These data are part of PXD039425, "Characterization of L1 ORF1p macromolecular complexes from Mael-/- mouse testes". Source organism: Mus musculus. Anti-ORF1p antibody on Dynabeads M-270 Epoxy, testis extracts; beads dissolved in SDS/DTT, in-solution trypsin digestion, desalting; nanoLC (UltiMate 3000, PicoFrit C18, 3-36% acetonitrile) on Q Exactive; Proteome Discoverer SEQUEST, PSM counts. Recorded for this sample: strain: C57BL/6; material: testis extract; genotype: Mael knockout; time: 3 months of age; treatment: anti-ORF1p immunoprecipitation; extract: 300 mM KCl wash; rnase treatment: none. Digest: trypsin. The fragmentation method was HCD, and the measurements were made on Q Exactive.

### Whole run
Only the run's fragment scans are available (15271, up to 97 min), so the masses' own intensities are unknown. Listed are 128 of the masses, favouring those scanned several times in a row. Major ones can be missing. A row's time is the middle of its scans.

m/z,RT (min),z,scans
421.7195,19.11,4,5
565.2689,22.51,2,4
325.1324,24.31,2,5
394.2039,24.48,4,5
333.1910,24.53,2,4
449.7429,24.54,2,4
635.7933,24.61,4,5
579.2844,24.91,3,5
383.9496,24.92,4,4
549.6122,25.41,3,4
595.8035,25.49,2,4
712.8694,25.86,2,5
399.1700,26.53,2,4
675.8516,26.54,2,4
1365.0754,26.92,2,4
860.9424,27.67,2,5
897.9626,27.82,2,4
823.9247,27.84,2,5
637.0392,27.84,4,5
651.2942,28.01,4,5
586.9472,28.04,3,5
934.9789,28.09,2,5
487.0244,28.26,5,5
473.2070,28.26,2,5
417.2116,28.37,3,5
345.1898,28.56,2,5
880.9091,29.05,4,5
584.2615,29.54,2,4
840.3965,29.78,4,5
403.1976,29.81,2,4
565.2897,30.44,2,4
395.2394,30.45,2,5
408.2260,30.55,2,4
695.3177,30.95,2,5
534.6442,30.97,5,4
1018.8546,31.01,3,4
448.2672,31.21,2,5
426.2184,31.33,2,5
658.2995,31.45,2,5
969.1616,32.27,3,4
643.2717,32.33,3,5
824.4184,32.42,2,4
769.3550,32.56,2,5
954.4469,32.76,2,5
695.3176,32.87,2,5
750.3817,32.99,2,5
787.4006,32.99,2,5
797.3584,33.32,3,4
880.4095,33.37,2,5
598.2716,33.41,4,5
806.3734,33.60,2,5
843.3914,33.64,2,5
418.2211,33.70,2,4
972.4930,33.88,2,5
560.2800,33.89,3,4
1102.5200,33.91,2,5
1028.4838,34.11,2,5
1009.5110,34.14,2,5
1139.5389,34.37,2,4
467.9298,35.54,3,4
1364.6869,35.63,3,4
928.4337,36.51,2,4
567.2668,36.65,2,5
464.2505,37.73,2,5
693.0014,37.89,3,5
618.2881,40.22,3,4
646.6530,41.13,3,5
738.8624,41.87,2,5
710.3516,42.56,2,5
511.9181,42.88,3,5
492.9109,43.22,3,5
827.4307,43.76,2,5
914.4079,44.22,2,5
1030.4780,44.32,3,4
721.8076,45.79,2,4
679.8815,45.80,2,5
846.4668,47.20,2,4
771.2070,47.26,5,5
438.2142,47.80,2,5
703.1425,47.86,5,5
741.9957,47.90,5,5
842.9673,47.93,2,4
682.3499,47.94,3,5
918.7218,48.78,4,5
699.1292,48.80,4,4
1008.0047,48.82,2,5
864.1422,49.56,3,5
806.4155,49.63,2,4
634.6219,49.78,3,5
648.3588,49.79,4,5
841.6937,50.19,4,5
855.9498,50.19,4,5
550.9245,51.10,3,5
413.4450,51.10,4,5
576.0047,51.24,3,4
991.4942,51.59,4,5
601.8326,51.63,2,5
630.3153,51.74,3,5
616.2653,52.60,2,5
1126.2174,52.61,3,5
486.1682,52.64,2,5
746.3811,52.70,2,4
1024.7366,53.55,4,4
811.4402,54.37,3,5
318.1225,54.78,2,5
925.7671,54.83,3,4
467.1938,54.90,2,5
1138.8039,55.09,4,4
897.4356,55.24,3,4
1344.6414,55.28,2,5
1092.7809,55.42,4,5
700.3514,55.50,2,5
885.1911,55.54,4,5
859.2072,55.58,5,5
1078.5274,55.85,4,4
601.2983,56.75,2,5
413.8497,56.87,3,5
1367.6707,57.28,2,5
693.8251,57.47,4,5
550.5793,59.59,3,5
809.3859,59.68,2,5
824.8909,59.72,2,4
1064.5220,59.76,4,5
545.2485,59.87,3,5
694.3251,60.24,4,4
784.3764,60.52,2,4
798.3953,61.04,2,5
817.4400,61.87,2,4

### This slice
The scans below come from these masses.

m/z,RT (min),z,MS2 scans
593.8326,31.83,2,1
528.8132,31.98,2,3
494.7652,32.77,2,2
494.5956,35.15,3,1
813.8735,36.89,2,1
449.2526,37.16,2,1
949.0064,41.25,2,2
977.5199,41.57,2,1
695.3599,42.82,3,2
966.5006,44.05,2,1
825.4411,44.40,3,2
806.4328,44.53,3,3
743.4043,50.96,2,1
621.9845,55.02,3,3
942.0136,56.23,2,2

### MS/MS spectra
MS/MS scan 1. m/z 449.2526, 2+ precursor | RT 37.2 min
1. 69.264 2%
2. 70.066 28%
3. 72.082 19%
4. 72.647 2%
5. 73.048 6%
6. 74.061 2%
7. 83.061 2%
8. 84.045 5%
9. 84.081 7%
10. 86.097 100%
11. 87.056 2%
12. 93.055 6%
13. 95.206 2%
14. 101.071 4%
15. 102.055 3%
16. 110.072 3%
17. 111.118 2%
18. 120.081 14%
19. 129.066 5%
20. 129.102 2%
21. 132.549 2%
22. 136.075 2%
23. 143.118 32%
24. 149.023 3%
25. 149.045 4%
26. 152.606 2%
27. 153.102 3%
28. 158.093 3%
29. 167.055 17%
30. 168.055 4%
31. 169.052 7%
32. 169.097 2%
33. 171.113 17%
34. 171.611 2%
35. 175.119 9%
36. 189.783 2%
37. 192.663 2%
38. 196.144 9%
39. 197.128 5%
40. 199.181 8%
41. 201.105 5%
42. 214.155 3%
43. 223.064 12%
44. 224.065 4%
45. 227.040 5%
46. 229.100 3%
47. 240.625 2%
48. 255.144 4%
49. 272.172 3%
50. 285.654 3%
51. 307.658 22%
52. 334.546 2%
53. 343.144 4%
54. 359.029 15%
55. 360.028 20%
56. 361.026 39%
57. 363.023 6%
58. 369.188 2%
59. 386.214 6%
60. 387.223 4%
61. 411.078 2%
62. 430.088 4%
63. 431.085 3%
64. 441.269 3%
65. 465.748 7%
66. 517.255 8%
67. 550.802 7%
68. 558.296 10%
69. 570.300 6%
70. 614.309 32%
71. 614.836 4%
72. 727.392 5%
Candidate: GILPMNPR
Conf.: secure
Next best: none
Fragment ions: {"70.066": "imm. P", "86.097": "imm. L/I", "87.056": "imm. N", "143.118": "a2", "153.102": "b2-H2O", "158.093": "y1-NH3", "171.113": "b2", "175.119": "y1", "201.105": "int. PM-CO", "229.100": "int. PM", "255.144": "y2-NH3", "272.172": "y2", "307.658": "y5++", "343.144": "int. PMN", "369.188": "y3-NH3", "386.214": "y3", "517.255": "y4", "614.309": "y5", "727.392": "y6"}

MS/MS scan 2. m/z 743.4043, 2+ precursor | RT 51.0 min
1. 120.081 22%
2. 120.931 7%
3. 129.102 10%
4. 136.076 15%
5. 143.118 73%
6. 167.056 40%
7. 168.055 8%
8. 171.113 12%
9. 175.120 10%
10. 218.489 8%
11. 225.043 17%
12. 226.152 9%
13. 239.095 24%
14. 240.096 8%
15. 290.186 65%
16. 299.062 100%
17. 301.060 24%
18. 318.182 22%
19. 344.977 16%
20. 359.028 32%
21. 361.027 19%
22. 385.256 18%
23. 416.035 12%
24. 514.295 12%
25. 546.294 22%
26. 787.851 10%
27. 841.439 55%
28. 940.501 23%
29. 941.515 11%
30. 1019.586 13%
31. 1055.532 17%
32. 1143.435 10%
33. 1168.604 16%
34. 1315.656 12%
Candidate: [Carbamidomethyl]-LFLDVPTEEPLR
Conf.: probable
Next best: none
Fragment ions: {"120.081": "imm. F", "143.118": "a1", "171.113": "b1", "175.120": "y1", "290.186": "a2", "318.182": "b2", "385.256": "y3", "514.295": "y4", "546.294": "b4", "841.439": "y7", "940.501": "y8", "1055.532": "y9", "1168.604": "y10"}

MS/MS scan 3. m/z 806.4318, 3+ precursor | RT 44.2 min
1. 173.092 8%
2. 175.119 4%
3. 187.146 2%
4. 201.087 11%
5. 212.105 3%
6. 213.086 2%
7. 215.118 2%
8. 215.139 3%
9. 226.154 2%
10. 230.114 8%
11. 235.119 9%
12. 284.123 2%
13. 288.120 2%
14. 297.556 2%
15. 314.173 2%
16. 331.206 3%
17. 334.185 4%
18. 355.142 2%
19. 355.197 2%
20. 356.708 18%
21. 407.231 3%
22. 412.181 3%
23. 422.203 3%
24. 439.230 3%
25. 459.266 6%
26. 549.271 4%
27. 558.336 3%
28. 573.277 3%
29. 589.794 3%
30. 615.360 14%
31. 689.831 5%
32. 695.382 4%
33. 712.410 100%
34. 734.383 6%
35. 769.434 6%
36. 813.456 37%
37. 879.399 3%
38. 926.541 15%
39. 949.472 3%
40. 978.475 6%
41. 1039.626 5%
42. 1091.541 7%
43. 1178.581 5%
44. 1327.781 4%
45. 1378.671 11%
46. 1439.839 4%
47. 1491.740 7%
Candidate: AETQSQPHVLSAELLTPGVQGVR
Conf.: secure
Next best: none
Fragment ions: {"173.092": "a2", "175.119": "y1", "187.146": "int. LT-CO", "201.087": "b2", "212.105": "int. TQ-H2O", "215.139": "int. LT", "230.114": "int. TQ", "235.119": "int. PH", "284.123": "b3-H2O", "288.120": "int. SAE", "314.173": "int. AEL", "331.206": "y3", "334.185": "int. PHV", "355.197": "int. TPGV", "356.708": "y7++", "407.231": "y8++", "412.181": "b4-H2O", "439.230": "int. PGVQG", "459.266": "y4", "558.336": "y5", "589.794": "b11++", "615.360": "y6", "689.831": "b13++", "695.382": "y7-NH3", "712.410": "y7", "813.456": "y8", "879.399": "b8", "926.541": "y9", "978.475": "b9", "1039.626": "y10", "1091.541": "b10", "1178.581": "b11", "1378.671": "b13", "1439.839": "y14", "1491.740": "b14"}

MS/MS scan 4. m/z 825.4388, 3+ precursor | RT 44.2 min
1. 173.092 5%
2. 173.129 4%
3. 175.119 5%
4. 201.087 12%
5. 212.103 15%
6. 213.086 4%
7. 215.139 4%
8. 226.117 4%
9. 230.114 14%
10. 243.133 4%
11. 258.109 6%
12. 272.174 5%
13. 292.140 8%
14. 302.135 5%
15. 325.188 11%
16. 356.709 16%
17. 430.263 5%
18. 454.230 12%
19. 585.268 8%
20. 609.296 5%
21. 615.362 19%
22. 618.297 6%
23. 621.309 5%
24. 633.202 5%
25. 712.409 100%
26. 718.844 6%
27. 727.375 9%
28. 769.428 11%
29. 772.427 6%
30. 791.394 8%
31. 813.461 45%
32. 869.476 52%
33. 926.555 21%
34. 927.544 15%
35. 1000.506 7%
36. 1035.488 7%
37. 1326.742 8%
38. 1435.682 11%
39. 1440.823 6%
Compared with scan 3, this peptide measures about 57.02 Da heavier. The peaks in common include scan 3's b2, y1, y6, y7, y7++ and y8. Shifted by that mass: scan 3's b9 to 1035.488, b13 to 1435.682.
Candidate: AETQSQPH[Carbamidomethyl]VLSAELLTPGVQGVR
Conf.: favoured
Next best: none
Fragment ions: {"173.092": "a2", "175.119": "y1", "201.087": "b2", "212.103": "int. TQ-H2O", "215.139": "int. LT", "226.117": "int. QP", "230.114": "int. TQ", "243.133": "int. EL", "292.140": "int. PH[Carbamidomethyl]", "302.135": "b3", "356.709": "y7++", "609.296": "b11-H2O++", "615.362": "y6", "712.409": "y7", "813.461": "y8", "1035.488": "b9", "1326.742": "y13", "1435.682": "b13"}

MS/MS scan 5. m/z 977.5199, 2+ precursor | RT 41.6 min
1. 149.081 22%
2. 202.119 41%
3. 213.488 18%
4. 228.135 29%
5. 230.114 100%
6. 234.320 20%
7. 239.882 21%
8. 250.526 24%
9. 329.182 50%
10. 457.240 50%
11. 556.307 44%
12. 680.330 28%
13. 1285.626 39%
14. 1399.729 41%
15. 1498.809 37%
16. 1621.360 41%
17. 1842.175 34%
Candidate: [Carbamidomethyl]-TAVQVLSSGEVHDIVSQK
Conf.: uncertain
Next best: none
Fragment ions: {"202.119": "a2", "228.135": "int. VQ", "230.114": "b2", "329.182": "b3", "457.240": "b4", "556.307": "b5", "1285.626": "y12"}

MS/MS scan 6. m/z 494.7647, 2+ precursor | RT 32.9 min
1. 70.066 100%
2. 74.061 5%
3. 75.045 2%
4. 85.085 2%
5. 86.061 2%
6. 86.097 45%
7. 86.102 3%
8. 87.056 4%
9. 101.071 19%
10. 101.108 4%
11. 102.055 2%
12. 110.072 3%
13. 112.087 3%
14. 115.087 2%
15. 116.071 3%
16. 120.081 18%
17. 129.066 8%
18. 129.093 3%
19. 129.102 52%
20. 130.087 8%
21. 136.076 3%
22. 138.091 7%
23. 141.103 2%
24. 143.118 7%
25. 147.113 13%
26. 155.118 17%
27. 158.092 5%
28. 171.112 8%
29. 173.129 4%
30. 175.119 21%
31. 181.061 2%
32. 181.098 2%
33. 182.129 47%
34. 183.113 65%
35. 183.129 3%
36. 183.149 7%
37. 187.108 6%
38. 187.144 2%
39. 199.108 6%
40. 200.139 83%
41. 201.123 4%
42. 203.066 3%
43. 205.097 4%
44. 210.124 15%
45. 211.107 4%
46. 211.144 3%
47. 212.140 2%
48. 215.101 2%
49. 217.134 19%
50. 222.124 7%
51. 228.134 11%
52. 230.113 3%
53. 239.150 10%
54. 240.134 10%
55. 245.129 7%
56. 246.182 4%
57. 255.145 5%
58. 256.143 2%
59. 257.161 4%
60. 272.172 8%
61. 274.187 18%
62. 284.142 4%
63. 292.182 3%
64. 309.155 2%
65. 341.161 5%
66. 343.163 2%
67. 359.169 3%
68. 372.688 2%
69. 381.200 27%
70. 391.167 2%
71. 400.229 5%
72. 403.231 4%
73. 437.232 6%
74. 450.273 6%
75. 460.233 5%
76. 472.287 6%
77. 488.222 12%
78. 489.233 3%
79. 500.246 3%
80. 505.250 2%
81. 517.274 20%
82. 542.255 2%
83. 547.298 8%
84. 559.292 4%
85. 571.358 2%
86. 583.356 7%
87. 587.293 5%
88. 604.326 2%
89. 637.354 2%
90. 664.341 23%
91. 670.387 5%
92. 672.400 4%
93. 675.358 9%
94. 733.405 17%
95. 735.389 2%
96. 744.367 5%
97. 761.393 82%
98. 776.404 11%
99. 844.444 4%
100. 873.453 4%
Candidate: QVPFNEVR
Conf.: secure
Next best: none
Fragment ions: {"70.066": "imm. P", "87.056": "imm. N", "101.071": "a1", "102.055": "imm. E", "112.087": "imm. R-NH3", "120.081": "imm. F", "158.092": "y1-NH3", "175.119": "y1", "200.139": "a2", "210.124": "b2-H2O", "211.107": "b2-NH3", "217.134": "int. PF-CO", "228.134": "b2", "245.129": "int. PF", "257.161": "y2-NH3", "274.187": "y2", "343.163": "int. NEV", "359.169": "int. PFN", "372.688": "y6-NH3++", "381.200": "y6++", "403.231": "y3", "500.246": "y4-NH3", "517.274": "y4", "664.341": "y5", "744.367": "y6-NH3", "761.393": "y6"}

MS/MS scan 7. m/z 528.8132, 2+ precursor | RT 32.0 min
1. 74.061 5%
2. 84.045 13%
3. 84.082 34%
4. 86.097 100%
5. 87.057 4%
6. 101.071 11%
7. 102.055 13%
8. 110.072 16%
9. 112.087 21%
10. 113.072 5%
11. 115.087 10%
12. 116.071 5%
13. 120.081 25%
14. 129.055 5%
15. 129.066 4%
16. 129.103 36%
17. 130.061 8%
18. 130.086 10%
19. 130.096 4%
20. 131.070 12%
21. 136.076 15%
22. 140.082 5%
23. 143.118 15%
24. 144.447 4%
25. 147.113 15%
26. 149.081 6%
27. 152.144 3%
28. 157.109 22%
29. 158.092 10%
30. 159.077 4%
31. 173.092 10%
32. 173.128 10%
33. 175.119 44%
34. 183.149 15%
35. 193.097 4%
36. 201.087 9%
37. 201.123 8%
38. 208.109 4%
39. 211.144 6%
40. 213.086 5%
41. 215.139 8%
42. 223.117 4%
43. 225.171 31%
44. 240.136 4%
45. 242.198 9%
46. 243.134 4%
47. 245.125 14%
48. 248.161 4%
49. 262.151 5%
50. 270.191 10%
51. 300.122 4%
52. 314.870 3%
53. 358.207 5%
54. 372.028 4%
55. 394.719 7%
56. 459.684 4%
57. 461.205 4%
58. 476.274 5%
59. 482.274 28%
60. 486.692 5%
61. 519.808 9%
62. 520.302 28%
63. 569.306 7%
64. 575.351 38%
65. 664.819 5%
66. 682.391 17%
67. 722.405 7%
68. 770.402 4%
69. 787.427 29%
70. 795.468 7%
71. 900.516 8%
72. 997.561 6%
Candidate: RIPDSIISR
Conf.: secure
Next best: none
Fragment ions: {"86.097": "imm. L/I", "112.087": "imm. R-NH3", "157.109": "y1-H2O", "158.092": "y1-NH3", "173.128": "int. SI-CO", "175.119": "y1", "183.149": "int. IP-CO", "201.123": "int. SI", "211.144": "int. IP", "213.086": "int. PD", "242.198": "a2", "245.125": "y2-NH3", "262.151": "y2", "270.191": "b2", "300.122": "int. PDS", "358.207": "y3-NH3", "482.274": "b4", "519.808": "p-H2O++", "520.302": "p-NH3++", "569.306": "b5", "575.351": "y5", "682.391": "b6", "770.402": "y7-NH3", "787.427": "y7", "795.468": "b7", "900.516": "y8"}

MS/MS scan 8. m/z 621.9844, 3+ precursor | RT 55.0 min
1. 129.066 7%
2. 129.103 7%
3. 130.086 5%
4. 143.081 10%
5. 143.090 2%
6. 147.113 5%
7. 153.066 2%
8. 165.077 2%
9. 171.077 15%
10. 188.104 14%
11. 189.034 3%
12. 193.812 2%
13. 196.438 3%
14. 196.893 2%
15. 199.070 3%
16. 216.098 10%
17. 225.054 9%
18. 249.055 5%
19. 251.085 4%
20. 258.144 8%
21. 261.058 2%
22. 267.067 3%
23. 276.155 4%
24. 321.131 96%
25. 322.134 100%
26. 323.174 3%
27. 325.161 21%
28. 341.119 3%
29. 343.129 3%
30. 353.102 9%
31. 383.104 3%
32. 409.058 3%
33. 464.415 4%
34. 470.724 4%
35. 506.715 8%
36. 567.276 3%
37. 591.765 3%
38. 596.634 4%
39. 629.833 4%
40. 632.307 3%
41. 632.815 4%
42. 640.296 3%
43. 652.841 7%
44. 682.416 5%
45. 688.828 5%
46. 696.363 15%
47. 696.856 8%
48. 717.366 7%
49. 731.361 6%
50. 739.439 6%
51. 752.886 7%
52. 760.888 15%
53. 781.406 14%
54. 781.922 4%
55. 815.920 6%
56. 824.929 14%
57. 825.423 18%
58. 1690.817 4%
Candidate: NTSGLSSLVDLGPPLVEK with a calcium ion in place of two protons (+37.947 Da) (unlocalised)
Conf.: probable
Next best: none
Fragment ions: {"129.103": "y1-H2O", "130.086": "y1-NH3", "147.113": "y1", "188.104": "a2", "199.070": "b2-NH3", "216.098": "b2", "258.144": "y2-H2O", "276.155": "y2", "343.129": "b4-NH3", "652.841": "y12++", "682.416": "y6", "696.363": "y13++", "739.439": "y7", "781.406": "y15++", "815.920": "y16-H2O++", "824.929": "y16++", "825.423": "y16++ isotope"}

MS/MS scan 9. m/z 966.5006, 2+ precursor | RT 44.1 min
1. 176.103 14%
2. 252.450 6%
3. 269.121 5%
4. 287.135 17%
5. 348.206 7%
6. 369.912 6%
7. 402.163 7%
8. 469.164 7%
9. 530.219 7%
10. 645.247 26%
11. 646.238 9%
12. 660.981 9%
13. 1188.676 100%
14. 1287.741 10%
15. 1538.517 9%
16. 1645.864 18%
Candidate: [Carbamidomethyl]-TQDQDVPVTGYGQVVLR
Conf.: outside chance
Next best: none
Fragment ions: {"269.121": "b2-H2O", "287.135": "b2", "402.163": "b3", "530.219": "b4", "645.247": "b5", "1188.676": "y11", "1287.741": "y12", "1645.864": "y15"}

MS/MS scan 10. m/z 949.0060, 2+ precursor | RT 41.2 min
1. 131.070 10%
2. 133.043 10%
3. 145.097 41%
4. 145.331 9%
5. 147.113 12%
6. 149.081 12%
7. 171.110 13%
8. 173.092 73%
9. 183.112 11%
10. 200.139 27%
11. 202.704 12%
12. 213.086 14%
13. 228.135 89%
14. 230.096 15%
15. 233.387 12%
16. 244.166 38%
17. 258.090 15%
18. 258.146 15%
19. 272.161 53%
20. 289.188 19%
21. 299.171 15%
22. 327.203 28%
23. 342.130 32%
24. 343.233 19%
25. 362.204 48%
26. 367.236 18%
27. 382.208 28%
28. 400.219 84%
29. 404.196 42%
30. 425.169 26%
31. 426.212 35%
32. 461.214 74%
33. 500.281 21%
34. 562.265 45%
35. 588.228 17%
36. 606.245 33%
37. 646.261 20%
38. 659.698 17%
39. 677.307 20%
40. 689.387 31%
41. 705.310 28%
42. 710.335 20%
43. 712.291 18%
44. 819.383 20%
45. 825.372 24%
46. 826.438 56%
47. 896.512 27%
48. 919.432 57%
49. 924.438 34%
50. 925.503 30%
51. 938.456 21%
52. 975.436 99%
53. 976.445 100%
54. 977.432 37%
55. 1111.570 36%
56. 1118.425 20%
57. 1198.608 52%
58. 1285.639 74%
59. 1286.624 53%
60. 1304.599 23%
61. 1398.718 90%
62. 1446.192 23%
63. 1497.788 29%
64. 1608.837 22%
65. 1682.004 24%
Candidate: TAVQVLSSGEVHDIVSQK
Conf.: secure
Next best: none
Fragment ions: {"145.097": "a2", "147.113": "y1", "173.092": "b2", "244.166": "a3", "258.146": "y2-NH3", "272.161": "b3", "299.171": "int. AVQ", "327.203": "int. VQV", "362.204": "y3", "382.208": "b4-H2O", "400.219": "b4", "689.387": "y6", "826.438": "y7", "925.503": "y8", "1111.570": "y10", "1198.608": "y11", "1285.639": "y12", "1398.718": "y13", "1497.788": "y14", "1608.837": "y15-NH3"}

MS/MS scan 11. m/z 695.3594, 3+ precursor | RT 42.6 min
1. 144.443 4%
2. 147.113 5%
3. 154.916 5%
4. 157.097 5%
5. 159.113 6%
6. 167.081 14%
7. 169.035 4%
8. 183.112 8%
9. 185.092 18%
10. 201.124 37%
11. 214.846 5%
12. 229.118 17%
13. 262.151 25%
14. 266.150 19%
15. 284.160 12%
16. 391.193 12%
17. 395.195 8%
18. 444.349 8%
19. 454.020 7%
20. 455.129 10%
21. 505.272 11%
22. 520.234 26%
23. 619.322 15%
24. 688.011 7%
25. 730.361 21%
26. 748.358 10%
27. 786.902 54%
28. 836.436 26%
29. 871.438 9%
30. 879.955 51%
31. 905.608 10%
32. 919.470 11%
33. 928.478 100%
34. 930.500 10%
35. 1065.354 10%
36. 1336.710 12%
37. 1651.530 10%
Candidate: VEPSVLQVNRDVLDEESR
Conf.: secure
Next best: none
Fragment ions: {"157.097": "int. PS-CO", "167.081": "int. PS-H2O", "185.092": "int. PS", "201.124": "a2", "229.118": "b2", "262.151": "y2", "266.150": "int. PSV-H2O", "284.160": "int. PSV", "391.193": "y3", "395.195": "b4-H2O", "520.234": "y4", "619.322": "b11++", "730.361": "y12++", "786.902": "y13++", "836.436": "y14++", "871.438": "y15-NH3++", "879.955": "y15++", "919.470": "y16-H2O++", "928.478": "y16++", "1336.710": "b12"}

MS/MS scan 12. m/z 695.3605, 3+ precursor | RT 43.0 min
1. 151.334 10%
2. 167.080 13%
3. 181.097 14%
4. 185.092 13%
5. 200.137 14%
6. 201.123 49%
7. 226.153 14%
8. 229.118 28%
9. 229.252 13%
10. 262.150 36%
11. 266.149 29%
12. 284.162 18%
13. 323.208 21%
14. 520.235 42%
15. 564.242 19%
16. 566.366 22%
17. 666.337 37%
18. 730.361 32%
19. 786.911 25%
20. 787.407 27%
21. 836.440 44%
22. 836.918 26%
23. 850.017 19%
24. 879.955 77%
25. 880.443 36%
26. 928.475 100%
The same precursor as scan 11 and at about the same time. Shared peaks include that scan's b2, y2, y4, y12++, y13++, y14++, y15++ and y16++.
Candidate: VEPSVLQVNRDVLDEESR
Conf.: probable
Next best: none
Fragment ions: {"167.080": "int. PS-H2O", "185.092": "int. PS", "201.123": "a2", "229.118": "b2", "262.150": "y2", "266.149": "int. PSV-H2O", "284.162": "int. PSV", "520.235": "y4", "666.337": "y11++", "730.361": "y12++", "786.911": "y13++", "787.407": "y13++ isotope", "836.440": "y14++", "879.955": "y15++", "928.475": "y16++"}

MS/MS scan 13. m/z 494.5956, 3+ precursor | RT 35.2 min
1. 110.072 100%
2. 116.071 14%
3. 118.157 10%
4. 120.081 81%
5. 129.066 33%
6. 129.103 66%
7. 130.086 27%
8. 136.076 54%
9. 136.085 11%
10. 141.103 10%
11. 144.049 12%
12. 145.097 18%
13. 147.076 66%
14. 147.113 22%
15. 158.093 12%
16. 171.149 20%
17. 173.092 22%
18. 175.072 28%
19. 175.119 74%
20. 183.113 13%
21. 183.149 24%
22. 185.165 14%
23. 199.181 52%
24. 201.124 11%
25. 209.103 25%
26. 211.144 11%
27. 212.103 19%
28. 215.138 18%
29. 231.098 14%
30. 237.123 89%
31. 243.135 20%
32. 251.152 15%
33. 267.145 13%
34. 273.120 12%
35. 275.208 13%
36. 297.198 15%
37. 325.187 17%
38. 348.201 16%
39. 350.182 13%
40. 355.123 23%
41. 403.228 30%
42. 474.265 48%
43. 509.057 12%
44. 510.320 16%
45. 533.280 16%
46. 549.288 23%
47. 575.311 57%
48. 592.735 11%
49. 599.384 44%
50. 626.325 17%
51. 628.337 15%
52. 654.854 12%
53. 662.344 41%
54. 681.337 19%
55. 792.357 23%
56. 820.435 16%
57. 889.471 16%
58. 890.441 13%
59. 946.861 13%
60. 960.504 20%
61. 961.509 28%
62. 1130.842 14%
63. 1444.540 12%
Candidate: SSPLHANISTALDR
Conf.: secure
Next best: none
Fragment ions: {"110.072": "imm. H", "147.076": "a2", "158.093": "y1-NH3", "175.072": "b2", "175.119": "y1", "273.120": "y2-NH3", "348.201": "int. PLH", "403.228": "y3", "474.265": "y4", "533.280": "int. PLHAN", "549.288": "y10++", "575.311": "y5", "662.344": "y6", "820.435": "b8", "889.471": "y8", "890.441": "b9-NH3", "960.504": "y9"}

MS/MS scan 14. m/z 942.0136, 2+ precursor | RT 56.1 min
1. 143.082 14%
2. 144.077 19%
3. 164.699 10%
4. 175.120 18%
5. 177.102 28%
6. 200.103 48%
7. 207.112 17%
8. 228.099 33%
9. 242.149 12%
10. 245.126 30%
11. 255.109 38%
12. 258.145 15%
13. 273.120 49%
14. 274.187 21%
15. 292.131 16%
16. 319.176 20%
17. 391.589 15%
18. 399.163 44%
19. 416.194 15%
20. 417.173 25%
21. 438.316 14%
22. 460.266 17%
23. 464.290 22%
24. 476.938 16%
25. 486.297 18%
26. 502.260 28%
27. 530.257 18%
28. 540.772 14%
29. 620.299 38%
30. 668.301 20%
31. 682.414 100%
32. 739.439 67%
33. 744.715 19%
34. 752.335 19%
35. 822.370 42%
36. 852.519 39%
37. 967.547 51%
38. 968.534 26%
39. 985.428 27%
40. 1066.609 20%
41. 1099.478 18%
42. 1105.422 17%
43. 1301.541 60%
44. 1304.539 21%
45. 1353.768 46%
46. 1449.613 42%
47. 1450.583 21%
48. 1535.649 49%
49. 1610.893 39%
Candidate: [Carbamidomethyl]-NTSGLSSLVDLGPPLVEK
Conf.: uncertain
Next best: none
Fragment ions: {"144.077": "a1", "245.126": "a2", "255.109": "b2-H2O", "258.145": "y2-H2O", "273.120": "b2", "399.163": "b4-H2O", "417.173": "b4", "502.260": "a5", "530.257": "b5", "682.414": "y6", "739.439": "y7", "852.519": "y8", "967.547": "y9", "1066.609": "y10", "1353.768": "y13", "1610.893": "y16"}

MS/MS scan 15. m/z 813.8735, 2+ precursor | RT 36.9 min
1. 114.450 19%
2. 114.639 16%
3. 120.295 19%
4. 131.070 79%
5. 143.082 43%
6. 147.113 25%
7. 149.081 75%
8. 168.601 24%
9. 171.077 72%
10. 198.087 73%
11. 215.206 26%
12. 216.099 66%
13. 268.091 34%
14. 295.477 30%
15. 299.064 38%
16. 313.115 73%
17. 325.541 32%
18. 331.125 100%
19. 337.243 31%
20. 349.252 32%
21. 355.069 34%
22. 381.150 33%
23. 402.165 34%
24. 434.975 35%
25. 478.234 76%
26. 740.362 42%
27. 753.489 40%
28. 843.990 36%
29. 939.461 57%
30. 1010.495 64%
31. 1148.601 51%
Candidate: [Carbamidomethyl]-GTDASQAAQYVAMEK
Conf.: favoured
Next best: none
Fragment ions: {"143.082": "int. AA", "147.113": "y1", "198.087": "b2-H2O", "216.099": "b2", "313.115": "b3-H2O", "331.125": "b3", "402.165": "b4", "478.234": "y4", "740.362": "y6", "939.461": "y8", "1010.495": "y9"}

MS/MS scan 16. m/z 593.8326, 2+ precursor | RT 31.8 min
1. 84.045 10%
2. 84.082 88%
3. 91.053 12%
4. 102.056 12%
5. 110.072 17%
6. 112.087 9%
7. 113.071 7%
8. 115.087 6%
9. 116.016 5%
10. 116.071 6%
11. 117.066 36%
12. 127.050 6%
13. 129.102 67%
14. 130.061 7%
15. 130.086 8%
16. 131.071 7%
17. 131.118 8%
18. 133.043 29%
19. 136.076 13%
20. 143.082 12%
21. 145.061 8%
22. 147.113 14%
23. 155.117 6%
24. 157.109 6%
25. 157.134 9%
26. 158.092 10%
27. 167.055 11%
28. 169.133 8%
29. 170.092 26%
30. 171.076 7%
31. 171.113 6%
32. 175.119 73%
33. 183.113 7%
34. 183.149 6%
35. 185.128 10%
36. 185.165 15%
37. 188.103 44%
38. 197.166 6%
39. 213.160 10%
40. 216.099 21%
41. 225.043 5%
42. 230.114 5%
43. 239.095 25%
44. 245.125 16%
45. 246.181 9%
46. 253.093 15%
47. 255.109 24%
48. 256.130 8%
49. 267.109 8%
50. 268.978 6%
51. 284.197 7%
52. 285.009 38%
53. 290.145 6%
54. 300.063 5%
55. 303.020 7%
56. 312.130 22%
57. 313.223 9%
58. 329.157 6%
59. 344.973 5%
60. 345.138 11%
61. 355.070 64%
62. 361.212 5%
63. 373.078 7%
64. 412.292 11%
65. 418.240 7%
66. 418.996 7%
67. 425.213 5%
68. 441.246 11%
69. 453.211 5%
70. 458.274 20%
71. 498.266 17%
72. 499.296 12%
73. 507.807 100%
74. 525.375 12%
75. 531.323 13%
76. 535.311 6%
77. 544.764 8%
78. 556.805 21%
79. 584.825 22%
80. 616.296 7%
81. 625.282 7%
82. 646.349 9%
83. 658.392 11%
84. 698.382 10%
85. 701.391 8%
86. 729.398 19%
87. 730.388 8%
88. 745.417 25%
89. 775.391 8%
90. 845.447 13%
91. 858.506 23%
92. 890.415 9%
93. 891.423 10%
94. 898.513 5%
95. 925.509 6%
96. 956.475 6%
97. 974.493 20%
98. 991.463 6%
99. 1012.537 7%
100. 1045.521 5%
Candidate: [Carbamidomethyl]-DRLSSLPVSR
Conf.: uncertain
Next best: D[Carbamidomethyl]RLSSLPVSR (uncertain)
Localization is not certain.
Fragment ions, taking the likeliest candidate: {"112.087": "imm. R-NH3", "145.061": "a1", "157.109": "y1-H2O", "158.092": "y1-NH3", "175.119": "y1", "245.125": "y2-NH3", "312.130": "b2-NH3", "329.157": "b2", "425.213": "b3-NH3", "441.246": "y4-NH3", "458.274": "y4", "498.266": "b9-NH3++", "499.296": "y9-NH3++", "507.807": "y9++", "584.825": "p-H2O++", "616.296": "b5", "658.392": "y6", "701.391": "a6", "729.398": "b6", "745.417": "y7", "858.506": "y8", "925.509": "b8", "1012.537": "b9"}

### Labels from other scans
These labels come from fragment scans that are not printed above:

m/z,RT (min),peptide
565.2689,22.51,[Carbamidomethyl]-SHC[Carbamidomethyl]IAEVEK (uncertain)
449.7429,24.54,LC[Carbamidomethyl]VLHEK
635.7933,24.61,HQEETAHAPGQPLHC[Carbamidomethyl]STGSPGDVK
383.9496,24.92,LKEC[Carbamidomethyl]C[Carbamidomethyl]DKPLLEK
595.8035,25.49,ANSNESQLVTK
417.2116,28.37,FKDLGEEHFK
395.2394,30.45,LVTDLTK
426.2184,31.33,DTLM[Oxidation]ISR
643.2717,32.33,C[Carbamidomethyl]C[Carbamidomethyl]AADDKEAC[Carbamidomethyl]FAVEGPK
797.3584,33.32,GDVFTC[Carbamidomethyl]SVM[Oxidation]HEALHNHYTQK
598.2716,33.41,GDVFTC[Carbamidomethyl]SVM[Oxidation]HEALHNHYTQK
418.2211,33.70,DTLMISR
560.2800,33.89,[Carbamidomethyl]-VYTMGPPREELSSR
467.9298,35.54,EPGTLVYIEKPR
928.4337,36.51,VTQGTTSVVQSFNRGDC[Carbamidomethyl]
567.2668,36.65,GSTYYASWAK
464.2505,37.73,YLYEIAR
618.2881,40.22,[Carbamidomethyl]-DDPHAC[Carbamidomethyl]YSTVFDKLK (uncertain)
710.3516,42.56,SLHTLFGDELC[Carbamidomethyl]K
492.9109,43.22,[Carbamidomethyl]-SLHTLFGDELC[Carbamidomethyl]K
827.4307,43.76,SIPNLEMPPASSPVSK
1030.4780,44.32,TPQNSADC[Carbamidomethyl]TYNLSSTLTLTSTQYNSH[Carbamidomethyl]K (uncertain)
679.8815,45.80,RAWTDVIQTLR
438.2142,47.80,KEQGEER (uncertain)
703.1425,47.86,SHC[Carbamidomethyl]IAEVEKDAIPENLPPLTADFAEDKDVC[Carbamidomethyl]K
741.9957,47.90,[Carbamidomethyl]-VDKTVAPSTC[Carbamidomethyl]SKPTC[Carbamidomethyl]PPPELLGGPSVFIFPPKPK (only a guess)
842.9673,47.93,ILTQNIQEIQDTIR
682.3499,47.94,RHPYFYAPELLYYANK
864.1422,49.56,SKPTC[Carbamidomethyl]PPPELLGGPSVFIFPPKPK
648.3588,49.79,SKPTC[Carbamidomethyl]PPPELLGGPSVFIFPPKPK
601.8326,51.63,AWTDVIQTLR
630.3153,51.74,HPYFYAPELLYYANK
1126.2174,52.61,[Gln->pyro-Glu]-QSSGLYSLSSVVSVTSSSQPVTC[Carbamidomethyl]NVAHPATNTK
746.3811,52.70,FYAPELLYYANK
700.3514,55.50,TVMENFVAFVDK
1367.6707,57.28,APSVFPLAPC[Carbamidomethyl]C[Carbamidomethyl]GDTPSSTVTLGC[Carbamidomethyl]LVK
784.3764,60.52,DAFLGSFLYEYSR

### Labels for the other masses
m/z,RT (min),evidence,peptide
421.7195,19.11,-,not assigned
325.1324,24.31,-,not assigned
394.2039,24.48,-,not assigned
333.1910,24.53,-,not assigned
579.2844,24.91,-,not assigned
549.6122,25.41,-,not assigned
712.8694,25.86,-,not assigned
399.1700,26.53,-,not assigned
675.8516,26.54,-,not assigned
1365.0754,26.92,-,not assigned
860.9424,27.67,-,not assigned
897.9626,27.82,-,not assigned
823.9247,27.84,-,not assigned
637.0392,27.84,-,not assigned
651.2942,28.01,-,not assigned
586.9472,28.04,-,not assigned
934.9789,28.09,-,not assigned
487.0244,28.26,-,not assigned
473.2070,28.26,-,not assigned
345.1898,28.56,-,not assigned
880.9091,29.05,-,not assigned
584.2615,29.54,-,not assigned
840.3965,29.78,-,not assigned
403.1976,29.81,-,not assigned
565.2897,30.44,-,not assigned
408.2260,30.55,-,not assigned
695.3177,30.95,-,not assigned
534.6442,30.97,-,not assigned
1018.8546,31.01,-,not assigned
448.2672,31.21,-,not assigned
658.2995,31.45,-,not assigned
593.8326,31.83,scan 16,[Carbamidomethyl]-DRLSSLPVSR (site uncertain)
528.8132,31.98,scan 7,RIPDSIISR
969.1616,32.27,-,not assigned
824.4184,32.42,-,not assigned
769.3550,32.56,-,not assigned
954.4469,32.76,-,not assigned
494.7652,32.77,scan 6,QVPFNEVR
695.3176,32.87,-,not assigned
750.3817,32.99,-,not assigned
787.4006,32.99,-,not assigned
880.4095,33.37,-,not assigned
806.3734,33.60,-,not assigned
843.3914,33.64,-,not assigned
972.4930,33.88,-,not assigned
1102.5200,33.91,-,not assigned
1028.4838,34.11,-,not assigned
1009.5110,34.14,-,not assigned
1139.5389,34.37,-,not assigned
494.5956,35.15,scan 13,SSPLHANISTALDR
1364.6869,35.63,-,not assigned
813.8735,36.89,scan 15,[Carbamidomethyl]-GTDASQAAQYVAMEK (uncertain)
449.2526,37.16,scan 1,GILPMNPR
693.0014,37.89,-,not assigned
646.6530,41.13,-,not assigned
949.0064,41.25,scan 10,TAVQVLSSGEVHDIVSQK
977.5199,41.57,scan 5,[Carbamidomethyl]-TAVQVLSSGEVHDIVSQK (only a guess)
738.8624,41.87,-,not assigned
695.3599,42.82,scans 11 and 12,VEPSVLQVNRDVLDEESR
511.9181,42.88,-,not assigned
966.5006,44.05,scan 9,[Carbamidomethyl]-TQDQDVPVTGYGQVVLR (only a guess)
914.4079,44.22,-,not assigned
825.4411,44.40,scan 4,AETQSQPH[Carbamidomethyl]VLSAELLTPGVQGVR (uncertain)
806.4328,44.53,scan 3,AETQSQPHVLSAELLTPGVQGVR
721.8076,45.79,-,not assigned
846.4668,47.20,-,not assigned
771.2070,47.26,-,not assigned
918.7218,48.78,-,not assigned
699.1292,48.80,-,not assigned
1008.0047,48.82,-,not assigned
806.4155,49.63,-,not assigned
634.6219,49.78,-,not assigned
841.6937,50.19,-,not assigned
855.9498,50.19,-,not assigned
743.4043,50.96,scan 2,[Carbamidomethyl]-LFLDVPTEEPLR
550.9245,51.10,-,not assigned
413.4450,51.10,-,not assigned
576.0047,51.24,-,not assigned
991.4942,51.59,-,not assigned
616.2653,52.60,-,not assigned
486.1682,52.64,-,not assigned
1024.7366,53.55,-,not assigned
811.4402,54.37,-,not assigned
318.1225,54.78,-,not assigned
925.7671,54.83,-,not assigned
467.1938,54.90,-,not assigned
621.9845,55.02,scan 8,NTSGLSSLVDLGPPLVEK with a calcium ion in place of two protons (+37.947 Da) (unlocalised)
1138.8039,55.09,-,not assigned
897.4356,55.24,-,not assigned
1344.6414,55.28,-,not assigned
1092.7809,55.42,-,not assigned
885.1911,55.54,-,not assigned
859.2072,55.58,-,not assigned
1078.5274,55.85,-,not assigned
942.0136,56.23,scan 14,[Carbamidomethyl]-NTSGLSSLVDLGPPLVEK (only a guess)
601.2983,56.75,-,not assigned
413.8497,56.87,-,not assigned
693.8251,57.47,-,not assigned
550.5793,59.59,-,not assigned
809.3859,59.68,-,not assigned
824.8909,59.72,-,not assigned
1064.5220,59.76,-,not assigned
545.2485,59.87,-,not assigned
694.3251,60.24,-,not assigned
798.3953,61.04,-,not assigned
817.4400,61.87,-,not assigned